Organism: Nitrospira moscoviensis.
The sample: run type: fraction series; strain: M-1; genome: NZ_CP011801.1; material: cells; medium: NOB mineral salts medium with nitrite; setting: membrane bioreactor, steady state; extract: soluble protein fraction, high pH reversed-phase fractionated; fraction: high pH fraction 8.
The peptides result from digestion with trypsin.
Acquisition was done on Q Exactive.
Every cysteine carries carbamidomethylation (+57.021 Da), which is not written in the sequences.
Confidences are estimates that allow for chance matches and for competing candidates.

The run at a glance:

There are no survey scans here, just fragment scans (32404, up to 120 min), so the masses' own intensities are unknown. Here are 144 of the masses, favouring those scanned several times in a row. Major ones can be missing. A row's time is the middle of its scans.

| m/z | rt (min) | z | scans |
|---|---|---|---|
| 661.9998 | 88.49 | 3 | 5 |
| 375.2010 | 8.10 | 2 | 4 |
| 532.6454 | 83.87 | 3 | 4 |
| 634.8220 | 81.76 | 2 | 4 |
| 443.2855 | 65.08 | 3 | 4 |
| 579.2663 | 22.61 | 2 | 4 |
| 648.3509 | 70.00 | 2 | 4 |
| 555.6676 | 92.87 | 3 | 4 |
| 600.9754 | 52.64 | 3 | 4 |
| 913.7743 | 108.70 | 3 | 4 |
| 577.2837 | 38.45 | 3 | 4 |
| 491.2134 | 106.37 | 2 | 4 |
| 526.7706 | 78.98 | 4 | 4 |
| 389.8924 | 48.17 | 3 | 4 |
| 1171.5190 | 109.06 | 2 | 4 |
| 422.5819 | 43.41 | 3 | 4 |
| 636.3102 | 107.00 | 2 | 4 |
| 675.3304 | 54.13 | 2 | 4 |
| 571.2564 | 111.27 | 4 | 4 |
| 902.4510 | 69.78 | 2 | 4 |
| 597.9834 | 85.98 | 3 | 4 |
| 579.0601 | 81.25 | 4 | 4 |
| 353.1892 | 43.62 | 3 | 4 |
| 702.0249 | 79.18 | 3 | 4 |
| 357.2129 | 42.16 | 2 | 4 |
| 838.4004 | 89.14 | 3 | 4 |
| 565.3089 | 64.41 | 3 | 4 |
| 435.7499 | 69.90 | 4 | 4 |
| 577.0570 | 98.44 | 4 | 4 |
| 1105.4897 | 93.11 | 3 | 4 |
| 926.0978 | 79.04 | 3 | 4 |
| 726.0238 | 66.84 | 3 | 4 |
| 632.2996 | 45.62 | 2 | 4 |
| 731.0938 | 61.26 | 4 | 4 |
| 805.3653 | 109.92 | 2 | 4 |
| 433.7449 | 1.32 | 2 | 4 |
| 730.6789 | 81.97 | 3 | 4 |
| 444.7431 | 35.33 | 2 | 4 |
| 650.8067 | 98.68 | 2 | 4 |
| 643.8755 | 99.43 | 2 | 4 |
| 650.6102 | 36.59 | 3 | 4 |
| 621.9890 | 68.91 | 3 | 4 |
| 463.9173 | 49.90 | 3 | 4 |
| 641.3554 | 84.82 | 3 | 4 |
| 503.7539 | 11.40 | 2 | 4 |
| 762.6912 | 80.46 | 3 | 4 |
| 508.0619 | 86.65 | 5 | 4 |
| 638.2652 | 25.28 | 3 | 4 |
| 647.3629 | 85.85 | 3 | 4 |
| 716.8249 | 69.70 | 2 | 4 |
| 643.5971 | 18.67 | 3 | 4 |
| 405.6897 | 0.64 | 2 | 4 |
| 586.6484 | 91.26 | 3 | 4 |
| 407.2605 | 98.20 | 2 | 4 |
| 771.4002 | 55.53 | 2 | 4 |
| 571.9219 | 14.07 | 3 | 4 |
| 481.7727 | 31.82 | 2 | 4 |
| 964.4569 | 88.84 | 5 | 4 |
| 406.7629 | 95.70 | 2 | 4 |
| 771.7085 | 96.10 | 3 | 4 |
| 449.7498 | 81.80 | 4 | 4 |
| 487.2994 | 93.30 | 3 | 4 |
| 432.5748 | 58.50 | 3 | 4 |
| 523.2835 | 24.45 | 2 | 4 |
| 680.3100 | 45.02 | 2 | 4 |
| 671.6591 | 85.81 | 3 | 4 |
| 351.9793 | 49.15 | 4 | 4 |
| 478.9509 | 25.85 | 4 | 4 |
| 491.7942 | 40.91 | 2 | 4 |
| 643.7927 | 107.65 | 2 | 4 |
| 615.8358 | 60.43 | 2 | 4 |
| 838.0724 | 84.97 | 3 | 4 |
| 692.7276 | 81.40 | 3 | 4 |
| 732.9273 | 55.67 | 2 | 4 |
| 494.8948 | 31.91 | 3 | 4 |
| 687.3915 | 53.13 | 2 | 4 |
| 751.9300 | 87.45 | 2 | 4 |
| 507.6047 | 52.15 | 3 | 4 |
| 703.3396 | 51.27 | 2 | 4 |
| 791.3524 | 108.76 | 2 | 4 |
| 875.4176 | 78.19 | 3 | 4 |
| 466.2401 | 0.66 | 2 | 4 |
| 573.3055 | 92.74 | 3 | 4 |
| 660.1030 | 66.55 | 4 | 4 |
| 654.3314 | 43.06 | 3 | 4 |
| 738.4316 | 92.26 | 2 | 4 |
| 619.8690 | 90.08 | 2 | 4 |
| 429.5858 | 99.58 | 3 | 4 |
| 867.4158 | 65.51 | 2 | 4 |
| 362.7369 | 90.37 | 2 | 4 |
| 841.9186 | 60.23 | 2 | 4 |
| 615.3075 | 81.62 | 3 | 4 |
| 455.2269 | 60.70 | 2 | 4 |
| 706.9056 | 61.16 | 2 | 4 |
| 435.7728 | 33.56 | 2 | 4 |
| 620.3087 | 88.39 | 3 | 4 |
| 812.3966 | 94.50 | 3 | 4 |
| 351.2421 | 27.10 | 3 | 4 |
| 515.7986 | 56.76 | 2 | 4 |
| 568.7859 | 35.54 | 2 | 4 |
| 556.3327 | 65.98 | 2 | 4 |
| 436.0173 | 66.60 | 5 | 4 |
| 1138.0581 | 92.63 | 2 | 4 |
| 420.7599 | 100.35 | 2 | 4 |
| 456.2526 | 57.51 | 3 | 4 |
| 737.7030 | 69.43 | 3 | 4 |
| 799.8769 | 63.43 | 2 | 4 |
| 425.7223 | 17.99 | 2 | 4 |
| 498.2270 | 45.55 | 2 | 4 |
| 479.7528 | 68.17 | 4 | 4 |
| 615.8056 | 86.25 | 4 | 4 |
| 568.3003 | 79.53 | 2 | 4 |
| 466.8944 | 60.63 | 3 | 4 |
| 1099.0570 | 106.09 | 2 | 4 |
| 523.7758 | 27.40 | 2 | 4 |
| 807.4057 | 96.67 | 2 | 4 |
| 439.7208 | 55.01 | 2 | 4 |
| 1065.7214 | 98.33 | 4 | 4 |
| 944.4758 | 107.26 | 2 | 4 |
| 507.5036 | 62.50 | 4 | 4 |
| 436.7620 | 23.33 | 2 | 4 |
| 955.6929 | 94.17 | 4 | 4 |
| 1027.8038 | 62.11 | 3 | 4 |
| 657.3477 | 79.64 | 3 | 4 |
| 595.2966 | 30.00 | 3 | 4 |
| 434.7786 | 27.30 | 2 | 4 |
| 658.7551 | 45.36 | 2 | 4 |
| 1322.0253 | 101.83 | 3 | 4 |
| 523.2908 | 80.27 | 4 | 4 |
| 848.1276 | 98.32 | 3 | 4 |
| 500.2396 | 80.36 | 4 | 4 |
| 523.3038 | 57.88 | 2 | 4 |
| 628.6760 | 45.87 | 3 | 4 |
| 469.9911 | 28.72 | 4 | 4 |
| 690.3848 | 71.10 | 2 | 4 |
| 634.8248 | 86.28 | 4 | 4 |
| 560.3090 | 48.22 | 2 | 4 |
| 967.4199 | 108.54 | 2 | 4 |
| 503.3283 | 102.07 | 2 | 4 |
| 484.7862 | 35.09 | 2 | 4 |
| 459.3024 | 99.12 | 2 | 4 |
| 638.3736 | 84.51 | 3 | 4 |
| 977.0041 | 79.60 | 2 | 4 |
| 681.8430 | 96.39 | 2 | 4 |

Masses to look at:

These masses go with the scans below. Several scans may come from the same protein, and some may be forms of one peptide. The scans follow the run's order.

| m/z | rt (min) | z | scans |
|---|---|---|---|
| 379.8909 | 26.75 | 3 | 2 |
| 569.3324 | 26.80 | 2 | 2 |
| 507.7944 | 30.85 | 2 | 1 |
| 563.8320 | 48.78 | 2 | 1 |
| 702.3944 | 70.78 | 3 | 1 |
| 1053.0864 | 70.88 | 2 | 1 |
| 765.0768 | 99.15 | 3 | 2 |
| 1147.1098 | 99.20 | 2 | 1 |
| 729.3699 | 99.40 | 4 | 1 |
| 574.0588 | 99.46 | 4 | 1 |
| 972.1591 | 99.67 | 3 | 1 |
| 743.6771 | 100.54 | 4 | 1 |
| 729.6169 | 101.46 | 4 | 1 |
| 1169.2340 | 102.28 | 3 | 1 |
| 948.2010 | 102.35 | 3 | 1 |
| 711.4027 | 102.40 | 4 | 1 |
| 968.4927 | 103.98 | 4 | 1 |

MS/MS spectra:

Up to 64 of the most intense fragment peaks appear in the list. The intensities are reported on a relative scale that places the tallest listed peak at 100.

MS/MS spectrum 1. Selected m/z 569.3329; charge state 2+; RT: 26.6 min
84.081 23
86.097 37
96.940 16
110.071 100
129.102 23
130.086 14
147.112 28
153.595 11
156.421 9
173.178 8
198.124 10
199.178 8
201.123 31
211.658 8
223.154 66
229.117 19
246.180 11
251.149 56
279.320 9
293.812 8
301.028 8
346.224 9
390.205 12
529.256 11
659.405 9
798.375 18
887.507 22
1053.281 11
Labelled peaks:
- immonium K-NH3, 84.081
- immonium L/I, 86.097
- immonium H, 110.071
- y1-H2O, 129.102
- y1-NH3, 130.086
- y1, 147.112
- internal LD-CO, 201.123
- a2, 223.154
- internal LD, 229.117
- y2, 246.180
- b2, 251.149
- b3-H2O, 346.224
- b7(2+), 390.205
- y6, 659.405
Top hit: HLLDGKDIVK, 99%
From: Cobalt-precorrin-3B C(17)-methyltransferase (cbiH, A0A0K2GAP9)

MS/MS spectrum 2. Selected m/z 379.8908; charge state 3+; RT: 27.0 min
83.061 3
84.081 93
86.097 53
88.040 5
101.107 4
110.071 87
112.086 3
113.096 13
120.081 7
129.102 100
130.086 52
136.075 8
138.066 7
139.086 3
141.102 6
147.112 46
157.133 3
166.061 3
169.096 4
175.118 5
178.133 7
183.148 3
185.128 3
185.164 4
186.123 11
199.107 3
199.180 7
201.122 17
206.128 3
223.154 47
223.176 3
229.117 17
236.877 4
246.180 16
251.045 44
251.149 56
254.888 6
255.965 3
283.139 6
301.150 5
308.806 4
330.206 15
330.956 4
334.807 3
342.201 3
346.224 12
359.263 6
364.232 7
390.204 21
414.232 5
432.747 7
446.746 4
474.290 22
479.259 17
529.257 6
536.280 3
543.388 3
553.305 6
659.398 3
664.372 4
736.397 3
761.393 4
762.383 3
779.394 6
The same neutral mass as scan 1, in a different charge state and at about the same time. The peaks in common include scan 1's b2, b7(2+), y1, y2 and y6.
Labelled peaks:
- immonium K-NH3, 84.081
- immonium L/I, 86.097
- immonium D, 88.040
- immonium K, 101.107
- immonium H, 110.071
- y1-H2O, 129.102
- y1-NH3, 130.086
- y1, 147.112
- internal GK, 186.123
- internal LD-CO, 201.122
- a2, 223.154
- internal LD, 229.117
- y2, 246.180
- b2, 251.149
- internal DGK, 301.150
- y6(2+), 330.206
- internal LLD, 342.201
- b3-H2O, 346.224
- y3, 359.263
- b3, 364.232
- b7(2+), 390.204
- internal LDGK, 414.232
- b8(2+), 446.746
- y4, 474.290
- b4, 479.259
- b5, 536.280
- y6, 659.398
- b6, 664.372
- b7-H2O, 761.393
- b7, 779.394
Top hit: HLLDGKDIVK, 99%
From: Cobalt-precorrin-3B C(17)-methyltransferase (cbiH, A0A0K2GAP9)

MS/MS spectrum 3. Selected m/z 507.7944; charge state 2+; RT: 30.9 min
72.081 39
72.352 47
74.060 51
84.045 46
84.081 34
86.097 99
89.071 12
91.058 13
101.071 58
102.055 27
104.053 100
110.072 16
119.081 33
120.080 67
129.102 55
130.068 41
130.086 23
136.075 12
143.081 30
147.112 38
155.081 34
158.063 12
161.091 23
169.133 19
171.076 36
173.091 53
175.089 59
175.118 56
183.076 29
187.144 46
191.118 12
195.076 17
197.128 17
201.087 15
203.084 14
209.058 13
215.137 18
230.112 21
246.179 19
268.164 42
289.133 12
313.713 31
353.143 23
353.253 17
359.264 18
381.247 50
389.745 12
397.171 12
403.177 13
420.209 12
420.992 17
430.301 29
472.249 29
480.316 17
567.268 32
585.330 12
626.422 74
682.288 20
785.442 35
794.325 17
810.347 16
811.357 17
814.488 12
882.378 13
Labelled peaks:
- immonium V, 72.081
- immonium T, 74.060
- immonium E-H2O, 84.045
- immonium K-NH3, 84.081
- immonium L/I, 86.097
- a1, 102.055
- y1-H2O, 129.102
- y1-NH3, 130.086
- y1, 147.112
- a2, 173.091
- b2-H2O, 183.076
- b2, 201.087
- y2, 246.179
- internal PVA, 268.164
- y6(2+), 313.713
- y3, 359.264
- internal PVAL, 381.247
- y4, 430.301
- internal PVALV, 480.316
- b6-H2O, 567.268
- y6, 626.422
Top hit: EASTPVALVK, 99%
From: Cobalt-precorrin-3B C(17)-methyltransferase (cbiH, A0A0K2GAP9)

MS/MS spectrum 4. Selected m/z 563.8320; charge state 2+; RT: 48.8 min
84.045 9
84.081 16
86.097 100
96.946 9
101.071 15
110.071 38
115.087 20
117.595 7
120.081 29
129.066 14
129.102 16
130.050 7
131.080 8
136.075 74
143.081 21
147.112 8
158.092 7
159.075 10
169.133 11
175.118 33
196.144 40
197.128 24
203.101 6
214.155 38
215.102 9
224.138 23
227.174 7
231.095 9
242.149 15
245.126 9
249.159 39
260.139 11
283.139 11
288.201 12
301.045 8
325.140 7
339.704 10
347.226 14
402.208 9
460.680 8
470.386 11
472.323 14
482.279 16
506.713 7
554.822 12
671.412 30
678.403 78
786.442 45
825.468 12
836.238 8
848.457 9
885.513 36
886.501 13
Labelled peaks:
- immonium Q-NH3, 84.045
- immonium L/I, 86.097
- a1, 101.071
- y1-NH3, 158.092
- y1, 175.118
- a2, 214.155
- b2-H2O, 224.138
- b2, 242.149
- y2, 288.201
- y4, 472.323
- precursor-H2O(2+), 554.822
- y6, 671.412
- y7, 786.442
- y8, 885.513
Top hit: QIVDAQAIIR, 99%
From: Cobalt-precorrin-3B C(17)-methyltransferase (cbiH, A0A0K2GAP9)

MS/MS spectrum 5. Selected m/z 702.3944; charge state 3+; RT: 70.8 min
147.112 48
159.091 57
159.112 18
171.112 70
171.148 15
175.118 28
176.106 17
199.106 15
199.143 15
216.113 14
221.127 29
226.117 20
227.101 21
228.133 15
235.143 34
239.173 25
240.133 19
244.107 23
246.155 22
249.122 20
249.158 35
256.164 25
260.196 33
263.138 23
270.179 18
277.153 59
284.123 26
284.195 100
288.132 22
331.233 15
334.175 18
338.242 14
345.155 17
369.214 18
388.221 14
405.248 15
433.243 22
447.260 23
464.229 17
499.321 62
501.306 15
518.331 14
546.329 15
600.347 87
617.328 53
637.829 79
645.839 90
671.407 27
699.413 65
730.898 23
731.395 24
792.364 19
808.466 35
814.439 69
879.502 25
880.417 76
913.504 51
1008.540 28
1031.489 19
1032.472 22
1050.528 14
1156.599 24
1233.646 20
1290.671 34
Labelled peaks:
- y1, 147.112
- b2, 171.112
- internal PGA, 226.117
- internal GIG, 228.133
- internal PAA, 240.133
- internal VVG, 256.164
- y2, 260.196
- internal VGI, 270.179
- b3, 284.195
- y3, 331.233
- b4, 447.260
- y5, 499.321
- a5, 518.331
- b5, 546.329
- y13(2+), 617.328
- y14(2+), 645.839
- y7, 671.407
- y16(2+), 730.898
- y16(2+) isotope, 731.395
- y8, 808.466
- y9, 879.502
- y10, 1008.540
- y13, 1233.646
- y14, 1290.671
Top hit: GILYVVGIGPGAEAHATPAALK, 99%
From: Cobalt-precorrin-3B C(17)-methyltransferase (cbiH, A0A0K2GAP9)
Likely also present: FTGWVDVPLSQR, charge 2, m/z 702.86; its peaks: y1 175.118, b2 249.122, y5 600.347, y6 699.413, y7 814.439, y8 913.504, y10 1156.599

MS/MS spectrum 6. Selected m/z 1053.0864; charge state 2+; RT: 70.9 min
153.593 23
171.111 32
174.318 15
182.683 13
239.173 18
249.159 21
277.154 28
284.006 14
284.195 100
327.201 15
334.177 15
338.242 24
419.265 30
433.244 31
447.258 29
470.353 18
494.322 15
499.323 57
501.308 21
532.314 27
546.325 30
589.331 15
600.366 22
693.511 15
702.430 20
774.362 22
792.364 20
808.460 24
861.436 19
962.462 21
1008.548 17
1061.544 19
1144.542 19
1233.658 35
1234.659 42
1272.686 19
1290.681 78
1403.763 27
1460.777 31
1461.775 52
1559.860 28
Same neutral mass as scan 5, in a different charge state and at about the same time. Shared peaks include scan 5's b3, b4, b5, y5, y8, y10, y13 and y14.
Labelled peaks:
- b2, 171.111
- internal LY-CO, 249.159
- internal LY, 277.154
- b3, 284.195
- internal VGIG, 327.201
- a4, 419.265
- b4, 447.258
- y5, 499.323
- b5, 546.325
- y6, 600.366
- b7, 702.430
- y8, 808.460
- y10, 1008.548
- y13, 1233.658
- y13 isotope, 1234.659
- y14-H2O, 1272.686
- y14, 1290.681
- y15, 1403.763
- y16, 1460.777
- y16 isotope, 1461.775
- y17, 1559.860
Top hit: GILYVVGIGPGAEAHATPAALK, 99%
From: Cobalt-precorrin-3B C(17)-methyltransferase (cbiH, A0A0K2GAP9)

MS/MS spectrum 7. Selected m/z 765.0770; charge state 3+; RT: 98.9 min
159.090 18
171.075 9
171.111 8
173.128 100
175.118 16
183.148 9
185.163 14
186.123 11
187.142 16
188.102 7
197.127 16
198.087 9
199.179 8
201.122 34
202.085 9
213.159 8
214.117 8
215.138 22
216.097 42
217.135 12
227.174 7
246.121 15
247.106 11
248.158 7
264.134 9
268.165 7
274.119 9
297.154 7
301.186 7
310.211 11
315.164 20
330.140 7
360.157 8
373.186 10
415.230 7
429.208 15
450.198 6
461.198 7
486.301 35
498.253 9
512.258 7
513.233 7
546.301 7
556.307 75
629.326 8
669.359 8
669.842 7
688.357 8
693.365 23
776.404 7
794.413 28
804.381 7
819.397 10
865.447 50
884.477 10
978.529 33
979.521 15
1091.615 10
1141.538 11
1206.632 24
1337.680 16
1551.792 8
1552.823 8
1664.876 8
Labelled peaks:
- a2, 173.128
- internal VI-CO, 185.163
- internal NV-CO, 186.123
- internal IT-CO, 187.142
- internal NT-CO, 188.102
- internal IT-H2O, 197.127
- internal NT-H2O, 198.087
- internal LL-CO, 199.179
- b2, 201.122
- internal VI, 213.159
- internal NV, 214.117
- internal IT, 215.138
- internal NT, 216.097
- internal LL, 227.174
- b3-H2O, 297.154
- y3, 301.186
- b3, 315.164
- internal NTN, 330.140
- internal LMD, 360.157
- internal NTNV, 429.208
- b5-NH3, 513.233
- y11(2+), 546.301
- y6, 556.307
- b6, 629.326
- y7, 693.365
- y15(2+), 776.404
- y8, 794.413
- y9, 865.447
- y10, 978.529
- y11, 1091.615
- y12, 1206.632
- y13, 1337.680
- y15, 1551.792
- y16, 1664.876
Top hit: SLNTNVITLMDLLATHPSAGPK, 99%
From: Uncharacterized protein (NITMOv2_4428, A0A0K2GIL4)

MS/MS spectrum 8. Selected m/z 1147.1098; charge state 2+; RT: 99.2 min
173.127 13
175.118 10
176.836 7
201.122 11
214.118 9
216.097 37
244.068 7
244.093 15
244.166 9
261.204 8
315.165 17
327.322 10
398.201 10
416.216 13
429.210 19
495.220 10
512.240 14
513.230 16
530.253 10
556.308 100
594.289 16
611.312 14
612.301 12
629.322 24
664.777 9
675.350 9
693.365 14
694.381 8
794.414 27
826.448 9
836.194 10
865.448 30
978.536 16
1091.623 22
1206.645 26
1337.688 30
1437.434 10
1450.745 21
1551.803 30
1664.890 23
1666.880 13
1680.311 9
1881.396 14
The same neutral mass as scan 7, in a different charge state and at about the same time. Shared peaks include scan 7's y8, y9, y10, y11, y12, y13, y15 and y16.
Labelled peaks:
- a2, 173.127
- b2, 201.122
- internal NV, 214.118
- internal NT, 216.097
- y2, 244.166
- b3, 315.165
- b4-H2O, 398.201
- b4, 416.216
- internal NTNV, 429.210
- b5-H2O, 512.240
- b5-NH3, 513.230
- b5, 530.253
- y6, 556.308
- b6-H2O, 611.312
- b6-NH3, 612.301
- b6, 629.322
- y7-H2O, 675.350
- y7, 693.365
- y8, 794.414
- y9, 865.448
- y10, 978.536
- y11, 1091.623
- y12, 1206.645
- y13, 1337.688
- y14, 1450.745
- y15, 1551.803
- y16, 1664.890
Top hit: SLNTNVITLMDLLATHPSAGPK, 99%
From: Uncharacterized protein (NITMOv2_4428, A0A0K2GIL4)

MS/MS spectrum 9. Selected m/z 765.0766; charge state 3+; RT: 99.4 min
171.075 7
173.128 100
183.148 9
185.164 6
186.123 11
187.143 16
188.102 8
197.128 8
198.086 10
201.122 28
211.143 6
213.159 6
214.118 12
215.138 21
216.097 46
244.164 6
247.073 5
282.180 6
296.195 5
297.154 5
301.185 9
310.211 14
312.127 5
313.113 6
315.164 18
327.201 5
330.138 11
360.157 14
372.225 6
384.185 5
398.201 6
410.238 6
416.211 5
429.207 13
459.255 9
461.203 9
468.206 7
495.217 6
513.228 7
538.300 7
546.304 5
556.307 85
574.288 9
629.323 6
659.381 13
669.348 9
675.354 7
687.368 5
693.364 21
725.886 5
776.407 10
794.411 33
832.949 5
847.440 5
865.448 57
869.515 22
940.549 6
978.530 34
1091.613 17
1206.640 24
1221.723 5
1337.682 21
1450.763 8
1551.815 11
The same precursor as scan 7 and at about the same time. Shared peaks include scan 7's y8, y9, y10, y11, y12, y13, y15 and y15(2+).
Labelled peaks:
- a2, 173.128
- internal VI-CO, 185.164
- internal NV-CO, 186.123
- internal IT-CO, 187.143
- internal NT-CO, 188.102
- internal IT-H2O, 197.128
- internal NT-H2O, 198.086
- b2, 201.122
- internal VI, 213.159
- internal NV, 214.118
- internal IT, 215.138
- internal NT, 216.097
- y2, 244.164
- internal MD, 247.073
- b3-H2O, 297.154
- y3, 301.185
- internal NTN-H2O, 312.127
- b3, 315.164
- internal NVI, 327.201
- internal NTN, 330.138
- internal LMD, 360.157
- y4, 372.225
- b4-H2O, 398.201
- b4, 416.211
- internal NTNV, 429.207
- y5, 459.255
- internal TLMD, 461.203
- b5-NH3, 513.228
- y6-H2O, 538.300
- y6, 556.307
- b6, 629.323
- y13(2+), 669.348
- y7-H2O, 675.354
- y7, 693.364
- y14(2+), 725.886
- y15(2+), 776.407
- y8, 794.411
- y16(2+), 832.949
- y9-H2O, 847.440
- y9, 865.448
- y10, 978.530
- y11, 1091.613
- y12, 1206.640
- y13, 1337.682
- y14, 1450.763
- y15, 1551.815
Top hit: SLNTNVITLMDLLATHPSAGPK, 99%
From: Uncharacterized protein (NITMOv2_4428, A0A0K2GIL4)

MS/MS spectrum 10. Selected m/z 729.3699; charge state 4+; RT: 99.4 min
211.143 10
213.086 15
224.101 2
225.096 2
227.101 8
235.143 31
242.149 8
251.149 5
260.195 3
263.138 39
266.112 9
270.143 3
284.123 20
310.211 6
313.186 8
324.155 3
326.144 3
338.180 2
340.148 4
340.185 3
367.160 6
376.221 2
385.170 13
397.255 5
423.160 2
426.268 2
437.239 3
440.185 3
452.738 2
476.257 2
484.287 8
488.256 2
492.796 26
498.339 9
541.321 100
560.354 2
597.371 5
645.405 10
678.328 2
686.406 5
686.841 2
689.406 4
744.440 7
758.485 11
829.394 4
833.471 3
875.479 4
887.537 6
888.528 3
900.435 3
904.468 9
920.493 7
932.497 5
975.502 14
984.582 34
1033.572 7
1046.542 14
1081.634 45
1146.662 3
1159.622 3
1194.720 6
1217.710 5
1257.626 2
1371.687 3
Labelled peaks:
- b2, 213.086
- y2, 260.195
- b3-H2O, 266.112
- internal PAT, 270.143
- b3, 284.123
- internal PLV, 310.211
- internal GPGN, 326.144
- internal LSH, 338.180
- b4-H2O, 367.160
- b4, 385.170
- y3, 397.255
- internal PGNGN, 440.185
- y7(2+), 452.738
- y4, 484.287
- y8(2+), 488.256
- internal PLVIH, 560.354
- y5, 597.371
- y6, 744.440
- y7, 904.468
- y8, 975.502
- y9, 1046.542
- y10, 1159.622
Top hit: DPATPLVIHEWGPGNGNLAACFLSHLK, 90%
From: Uncharacterized protein (NITMOv2_4428, A0A0K2GIL4)
Likely also present: YVLPPEIFPILR, charge 2, m/z 728.93; its peaks: b2 263.138, b3 376.221, y4 498.339, y5 645.405, y6 758.485, y7 887.537, y8 984.582, y9 1081.634, y10 1194.720

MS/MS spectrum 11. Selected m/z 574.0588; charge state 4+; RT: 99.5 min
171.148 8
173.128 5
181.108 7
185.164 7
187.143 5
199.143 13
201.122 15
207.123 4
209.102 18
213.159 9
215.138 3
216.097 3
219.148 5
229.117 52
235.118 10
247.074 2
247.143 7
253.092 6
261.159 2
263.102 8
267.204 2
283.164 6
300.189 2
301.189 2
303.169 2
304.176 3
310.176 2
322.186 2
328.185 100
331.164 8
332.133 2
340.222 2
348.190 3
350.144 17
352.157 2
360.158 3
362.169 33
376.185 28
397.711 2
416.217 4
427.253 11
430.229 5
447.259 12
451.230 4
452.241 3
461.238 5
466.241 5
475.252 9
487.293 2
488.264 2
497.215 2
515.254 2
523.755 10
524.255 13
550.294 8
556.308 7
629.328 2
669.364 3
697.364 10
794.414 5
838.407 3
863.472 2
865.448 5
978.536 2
Same neutral mass as scan 8, in a different charge state and at about the same time. The peaks in common include that scan's b2, b4, b6, y6, y8, y9 and y10.
Labelled peaks:
- a2, 173.128
- b2, 201.122
- y3, 301.189
- y8(2+), 397.711
- b4, 416.217
- y6, 556.308
- b6, 629.328
- y8, 794.414
- y9, 865.448
- y10, 978.536
Top hit: SLNTNVITLMDLLATHPSAGPK, 90%
From: Uncharacterized protein (NITMOv2_4428, A0A0K2GIL4)

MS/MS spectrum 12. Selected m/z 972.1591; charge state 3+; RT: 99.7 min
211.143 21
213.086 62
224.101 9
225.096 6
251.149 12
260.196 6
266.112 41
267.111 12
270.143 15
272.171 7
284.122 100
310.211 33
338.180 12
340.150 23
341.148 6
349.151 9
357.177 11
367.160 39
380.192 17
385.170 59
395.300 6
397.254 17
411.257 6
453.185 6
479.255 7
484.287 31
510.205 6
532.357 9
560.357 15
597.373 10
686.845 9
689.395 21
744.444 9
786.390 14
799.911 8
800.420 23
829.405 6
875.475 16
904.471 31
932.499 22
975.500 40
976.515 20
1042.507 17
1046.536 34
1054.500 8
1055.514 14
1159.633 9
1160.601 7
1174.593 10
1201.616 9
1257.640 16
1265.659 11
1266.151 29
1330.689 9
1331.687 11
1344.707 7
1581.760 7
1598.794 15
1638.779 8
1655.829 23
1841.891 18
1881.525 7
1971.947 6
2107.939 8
The same neutral mass as scan 10, at another charge and at about the same time. Shared peaks include scan 10's y3, y4, y5, y6, y7, y8, y9 and y10.
Labelled peaks:
- internal PL, 211.143
- b2, 213.086
- internal SH, 225.096
- internal IH, 251.149
- y2, 260.196
- b3-H2O, 266.112
- internal PAT, 270.143
- b3, 284.122
- internal PLV, 310.211
- internal LSH, 338.180
- a4, 357.177
- b4-H2O, 367.160
- internal IHE, 380.192
- b4, 385.170
- y3, 397.254
- internal TPLV, 411.257
- internal HEW, 453.185
- y8-H2O(2+), 479.255
- y4, 484.287
- internal HEWG, 510.205
- internal PLVIH, 560.357
- y5, 597.373
- internal PLVIHE, 689.395
- y6, 744.444
- y15(2+), 799.911
- y7, 904.471
- y8, 975.500
- y9, 1046.536
- y19(2+), 1054.500
- y10, 1159.633
- y21(2+), 1160.601
- y23(2+), 1265.659
- y23(2+) isotope, 1266.151
- y12, 1330.689
- y12 isotope, 1331.687
- y15-NH3, 1581.760
- y15, 1598.794
- y16-NH3, 1638.779
- y16, 1655.829
- y17, 1841.891
Top hit: DPATPLVIHEWGPGNGNLAACFLSHLK, 99%
From: Uncharacterized protein (NITMOv2_4428, A0A0K2GIL4)

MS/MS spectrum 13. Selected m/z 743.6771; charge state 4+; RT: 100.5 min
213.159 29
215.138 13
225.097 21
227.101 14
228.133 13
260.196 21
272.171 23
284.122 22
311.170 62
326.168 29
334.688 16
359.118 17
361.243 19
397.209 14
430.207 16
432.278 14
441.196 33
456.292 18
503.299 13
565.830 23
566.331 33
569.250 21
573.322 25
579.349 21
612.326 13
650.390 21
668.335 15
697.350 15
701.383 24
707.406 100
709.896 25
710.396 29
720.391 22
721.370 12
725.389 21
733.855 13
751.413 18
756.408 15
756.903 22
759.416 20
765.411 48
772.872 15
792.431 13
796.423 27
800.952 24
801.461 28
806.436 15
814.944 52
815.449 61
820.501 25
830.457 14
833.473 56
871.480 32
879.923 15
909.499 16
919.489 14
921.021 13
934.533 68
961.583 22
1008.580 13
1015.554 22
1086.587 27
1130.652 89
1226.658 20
Labelled peaks:
- internal VL, 213.159
- internal TI, 215.138
- internal QV, 228.133
- y2, 260.196
- internal PVN, 311.170
- internal PID, 326.168
- internal DDQ, 359.118
- y3, 361.243
- y4, 432.278
- internal PIDD, 441.196
- y11(2+), 565.830
- y11(2+) isotope, 566.331
- internal PIDDQ, 569.250
- b5, 573.322
- y5, 579.349
- y6, 650.390
- b12(2+), 701.383
- y7, 707.406
- b6, 720.391
- b13-H2O(2+), 756.408
- b13-NH3(2+), 756.903
- b13(2+), 765.411
- b14-NH3(2+), 806.436
- b14(2+), 814.944
- b14(2+) isotope, 815.449
- b7, 833.473
- b15(2+), 871.480
- b16(2+), 921.021
- y9, 934.533
- y11, 1130.652
Top hit: KTITEFLKPIDDQVLVPVNLGAFATIK at M+1, 99%
From: Uncharacterized protein (NITMOv2_4428, A0A0K2GIL4)

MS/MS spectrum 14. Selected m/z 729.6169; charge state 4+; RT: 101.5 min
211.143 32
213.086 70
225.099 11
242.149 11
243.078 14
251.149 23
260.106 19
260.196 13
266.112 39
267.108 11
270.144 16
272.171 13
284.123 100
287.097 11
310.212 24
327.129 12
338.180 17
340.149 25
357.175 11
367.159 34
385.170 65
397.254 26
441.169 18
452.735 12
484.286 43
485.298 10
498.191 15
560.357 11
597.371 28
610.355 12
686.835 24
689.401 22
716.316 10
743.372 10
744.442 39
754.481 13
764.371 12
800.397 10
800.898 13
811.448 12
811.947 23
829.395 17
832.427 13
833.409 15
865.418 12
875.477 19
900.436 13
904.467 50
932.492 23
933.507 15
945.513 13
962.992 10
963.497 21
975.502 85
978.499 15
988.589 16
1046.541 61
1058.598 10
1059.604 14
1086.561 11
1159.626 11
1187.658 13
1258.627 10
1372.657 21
Relative to scan 12, the neutral mass is about 0.98 Da heavier. Shared peaks include scan 12's y3, y4, y5, y6, y7, y8, y9 and y10. Shifted by that mass, divided by the ion's charge: that scan's y15(2+) to 800.397.
Labelled peaks:
- internal PL, 211.143
- b2, 213.086
- internal SH, 225.099
- internal IH, 251.149
- y2, 260.196
- b3-H2O, 266.112
- internal HE, 267.108
- internal PAT, 270.144
- b3, 284.123
- internal N[Deamidated]GN, 287.097
- internal PLV, 310.212
- internal GPGN[Deamidated], 327.129
- internal LSH, 338.180
- a4, 357.175
- b4-H2O, 367.159
- b4, 385.170
- y3, 397.254
- internal PGN[Deamidated]GN, 441.169
- y7(2+), 452.735
- y4, 484.286
- internal PLVIH, 560.357
- y5, 597.371
- y6, 744.442
- y15(2+), 800.397
- y15(2+) isotope, 800.898
- y7, 904.467
- y8, 975.502
- y9, 1046.541
- y10, 1159.626
Top hit: DPATPLVIHEWGPGN[Deamidated]GNLAACFLSHLK, 75%; or DPATPLVIHEWGPGNGN[Deamidated]LAACFLSHLK, 15%
Positional isomers that this scan does not fully resolve.
From: Uncharacterized protein (NITMOv2_4428, A0A0K2GIL4)

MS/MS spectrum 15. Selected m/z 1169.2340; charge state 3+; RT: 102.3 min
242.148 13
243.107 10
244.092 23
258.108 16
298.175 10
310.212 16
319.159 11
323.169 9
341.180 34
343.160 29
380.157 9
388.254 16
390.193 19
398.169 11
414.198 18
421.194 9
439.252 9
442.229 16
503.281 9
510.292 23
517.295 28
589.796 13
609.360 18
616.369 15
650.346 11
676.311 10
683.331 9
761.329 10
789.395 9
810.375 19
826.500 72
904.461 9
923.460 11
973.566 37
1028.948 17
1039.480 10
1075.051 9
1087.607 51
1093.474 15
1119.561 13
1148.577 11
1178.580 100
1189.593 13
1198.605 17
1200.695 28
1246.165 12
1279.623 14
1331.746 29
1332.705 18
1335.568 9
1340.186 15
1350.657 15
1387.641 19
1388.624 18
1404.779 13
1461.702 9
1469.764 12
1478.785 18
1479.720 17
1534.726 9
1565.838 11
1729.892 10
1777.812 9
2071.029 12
Labelled peaks:
- internal AVA, 242.148
- internal GGQ, 243.107
- internal PLV, 310.212
- internal PDK, 341.180
- internal LND, 343.160
- internal YSF-H2O, 380.157
- y4, 388.254
- internal YSF, 398.169
- internal PLVE, 439.252
- b4, 442.229
- internal PLVEA, 510.292
- y5, 517.295
- internal PLVEAV, 609.360
- y6, 616.369
- internal PDKPCY, 761.329
- y8, 826.500
- y9, 973.566
- b9, 1039.480
- y10, 1087.607
- y11, 1200.695
- y12, 1331.746
- b12, 1387.641
- b24(2+), 1388.624
- y13, 1478.785
- y14, 1565.838
Top hit: VLNDPDKPCYGQFGGQYSFMINFPLVEAVAK at M+1, 98%
From: Uncharacterized protein (NITMOv2_4428, A0A0K2GIL4)

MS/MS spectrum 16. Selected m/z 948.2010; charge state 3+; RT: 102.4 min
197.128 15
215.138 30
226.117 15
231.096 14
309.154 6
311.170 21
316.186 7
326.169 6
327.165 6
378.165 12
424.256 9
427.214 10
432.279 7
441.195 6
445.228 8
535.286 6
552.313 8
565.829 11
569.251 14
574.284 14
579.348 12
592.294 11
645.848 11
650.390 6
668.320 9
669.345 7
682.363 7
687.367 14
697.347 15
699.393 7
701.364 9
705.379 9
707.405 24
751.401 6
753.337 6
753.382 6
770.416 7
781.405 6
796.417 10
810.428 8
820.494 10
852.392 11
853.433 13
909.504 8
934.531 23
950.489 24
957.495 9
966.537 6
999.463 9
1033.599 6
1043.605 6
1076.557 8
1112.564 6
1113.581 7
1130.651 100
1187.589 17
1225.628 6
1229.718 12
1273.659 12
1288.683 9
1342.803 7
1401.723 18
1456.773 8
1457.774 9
Labelled peaks:
- b2-H2O, 197.128
- b2, 215.138
- internal TE, 231.096
- internal PVN, 311.170
- b3, 316.186
- internal PID, 326.169
- internal TEF, 378.165
- internal PVNL, 424.256
- b4-H2O, 427.214
- y4, 432.279
- internal PIDD, 441.195
- b4, 445.228
- internal PVNLGA, 552.313
- y11(2+), 565.829
- internal PIDDQ, 569.251
- b5-H2O, 574.284
- y5, 579.348
- b5, 592.294
- y6, 650.390
- internal PIDDQV, 668.320
- b6-H2O, 687.367
- b12(2+), 701.364
- b6, 705.379
- y7, 707.405
- y8, 820.494
- y9, 934.531
- y10, 1033.599
- b9, 1043.605
- y11, 1130.651
- y12, 1229.718
- b11, 1273.659
- y13, 1342.803
- b12, 1401.723
Top hit: TITEFLKPIDDQVLVPVNLGAFATIK, 99%
From: Uncharacterized protein (NITMOv2_4428, A0A0K2GIL4)

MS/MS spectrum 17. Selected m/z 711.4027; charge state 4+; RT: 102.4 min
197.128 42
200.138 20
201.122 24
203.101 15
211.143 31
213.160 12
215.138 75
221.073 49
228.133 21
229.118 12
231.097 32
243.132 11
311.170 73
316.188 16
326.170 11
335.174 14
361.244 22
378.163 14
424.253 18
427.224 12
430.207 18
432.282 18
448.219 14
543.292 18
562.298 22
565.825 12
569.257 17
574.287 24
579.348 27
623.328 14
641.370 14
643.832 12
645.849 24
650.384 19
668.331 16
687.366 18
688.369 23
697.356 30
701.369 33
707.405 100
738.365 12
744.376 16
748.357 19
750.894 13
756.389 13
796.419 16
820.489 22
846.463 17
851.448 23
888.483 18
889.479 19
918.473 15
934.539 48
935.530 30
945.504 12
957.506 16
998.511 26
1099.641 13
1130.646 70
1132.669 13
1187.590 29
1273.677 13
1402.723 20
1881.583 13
Same neutral mass as scan 16, at another charge and at about the same time. Shared peaks include that scan's y4, y5, y6, y7, y8, y9, y11 and y11(2+).
Labelled peaks:
- b2-H2O, 197.128
- b2, 215.138
- internal PVN, 311.170
- b3, 316.188
- internal PID, 326.170
- y3, 361.244
- internal TEF, 378.163
- internal PVNL, 424.253
- b4-H2O, 427.224
- y4, 432.282
- y11(2+), 565.825
- internal PIDDQ, 569.257
- b5-H2O, 574.287
- y5, 579.348
- y6, 650.384
- b6-H2O, 687.366
- b12(2+), 701.369
- y7, 707.405
- b13(2+), 750.894
- y8, 820.489
- y9, 934.539
- y11, 1130.646
- b11, 1273.677
Top hit: TITEFLKPIDDQVLVPVNLGAFATIK, 99%
From: Uncharacterized protein (NITMOv2_4428, A0A0K2GIL4)

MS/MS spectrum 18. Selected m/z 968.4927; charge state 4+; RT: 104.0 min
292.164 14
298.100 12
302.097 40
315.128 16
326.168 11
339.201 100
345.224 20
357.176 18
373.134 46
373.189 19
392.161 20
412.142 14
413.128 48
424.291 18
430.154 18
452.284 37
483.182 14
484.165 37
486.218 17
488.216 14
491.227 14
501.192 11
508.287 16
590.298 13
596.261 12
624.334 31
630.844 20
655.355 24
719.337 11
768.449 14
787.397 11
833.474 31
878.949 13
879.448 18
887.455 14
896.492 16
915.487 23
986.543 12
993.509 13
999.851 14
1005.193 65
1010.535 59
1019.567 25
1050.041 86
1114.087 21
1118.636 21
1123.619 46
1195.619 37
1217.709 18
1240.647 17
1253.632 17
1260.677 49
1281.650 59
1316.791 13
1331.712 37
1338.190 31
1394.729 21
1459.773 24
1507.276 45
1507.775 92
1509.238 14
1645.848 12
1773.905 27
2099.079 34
Labelled peaks:
- internal YK, 292.164
- internal DAD, 302.097
- internal QDA, 315.128
- internal LPQ, 339.201
- y3, 345.224
- internal LQD, 357.176
- internal DADA, 373.134
- b3, 373.189
- internal QDAD, 430.154
- internal LPQL, 452.284
- b4, 488.216
- y4, 508.287
- internal PQLIGD, 624.334
- y10(2+), 630.844
- y5, 655.355
- y6, 768.449
- y14-NH3(2+), 878.949
- y14-NH3(2+) isotope, 879.448
- y14(2+), 887.455
- y7, 896.492
- y8-NH3, 993.509
- y25(3+), 1005.193
- y8, 1010.535
- y17(2+), 1050.041
- y18(2+), 1114.087
- y9, 1123.619
- y19(2+), 1195.619
- y10, 1260.677
- y21(2+), 1281.650
- y11, 1331.712
- y22(2+), 1338.190
- y23(2+), 1394.729
- y12, 1459.773
- y25(2+), 1507.276
- y25(2+) isotope, 1507.775
- y13, 1645.848
- y14, 1773.905
- y17, 2099.079
Top hit: MLQDADALPQLIGDYKPLDQWQAHLNQLFYGLR, 99%
From: Uncharacterized protein (NITMOv2_4428, A0A0K2GIL4)
Likely also present: IDPMYVVVSVPESFLLK, charge 2, m/z 968.52; its peaks: b3 326.168, b6 719.337, y7 833.474, y9 1019.567, y10 1118.636, y11 1217.709

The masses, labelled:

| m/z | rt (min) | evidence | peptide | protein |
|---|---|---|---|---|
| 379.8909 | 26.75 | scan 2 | HLLDGKDIVK | cbiH |
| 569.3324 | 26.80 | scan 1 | HLLDGKDIVK | cbiH |
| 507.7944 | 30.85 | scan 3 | EASTPVALVK | cbiH |
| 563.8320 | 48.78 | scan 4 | QIVDAQAIIR | cbiH |
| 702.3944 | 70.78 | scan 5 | GILYVVGIGPGAEAHATPAALK | cbiH |
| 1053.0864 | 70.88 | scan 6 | GILYVVGIGPGAEAHATPAALK | cbiH |
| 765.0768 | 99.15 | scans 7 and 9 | SLNTNVITLMDLLATHPSAGPK | Uncharacterized protein (A0A0K2GIL4) |
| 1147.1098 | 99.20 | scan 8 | SLNTNVITLMDLLATHPSAGPK | Uncharacterized protein (A0A0K2GIL4) |
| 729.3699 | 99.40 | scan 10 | DPATPLVIHEWGPGNGNLAACFLSHLK | Uncharacterized protein (A0A0K2GIL4) |
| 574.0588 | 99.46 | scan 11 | SLNTNVITLMDLLATHPSAGPK | Uncharacterized protein (A0A0K2GIL4) |
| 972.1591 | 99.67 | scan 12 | DPATPLVIHEWGPGNGNLAACFLSHLK | Uncharacterized protein (A0A0K2GIL4) |
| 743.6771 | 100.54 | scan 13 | KTITEFLKPIDDQVLVPVNLGAFATIK at M+1 | Uncharacterized protein (A0A0K2GIL4) |
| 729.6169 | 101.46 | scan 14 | DPATPLVIHEWGPGN[Deamidated]GNLAACFLSHLK (site uncertain) | Uncharacterized protein (A0A0K2GIL4) |
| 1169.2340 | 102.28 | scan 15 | VLNDPDKPCYGQFGGQYSFMINFPLVEAVAK at M+1 | Uncharacterized protein (A0A0K2GIL4) |
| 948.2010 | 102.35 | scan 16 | TITEFLKPIDDQVLVPVNLGAFATIK | Uncharacterized protein (A0A0K2GIL4) |
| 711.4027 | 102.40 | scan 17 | TITEFLKPIDDQVLVPVNLGAFATIK | Uncharacterized protein (A0A0K2GIL4) |
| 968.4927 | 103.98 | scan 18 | MLQDADALPQLIGDYKPLDQWQAHLNQLFYGLR | Uncharacterized protein (A0A0K2GIL4) |

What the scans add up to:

- Scans 1, 2, 3, 4, 5 and 6: 4 peptides of Cobalt-precorrin-3B C(17)-methyltransferase (cbiH, A0A0K2GAP9). These scans cover residues 6-27, 47-56, 179-188 and 192-201 of its 278 residues.
- Scans 7, 8, 9, 10, 11, 12, 13, 14, 15, 16, 17 and 18: 6 peptides of Uncharacterized protein (NITMOv2_4428, A0A0K2GIL4). These scans cover residues 1-33, 87-113, 258-284, 309-339 and 358-379 of its 486 residues.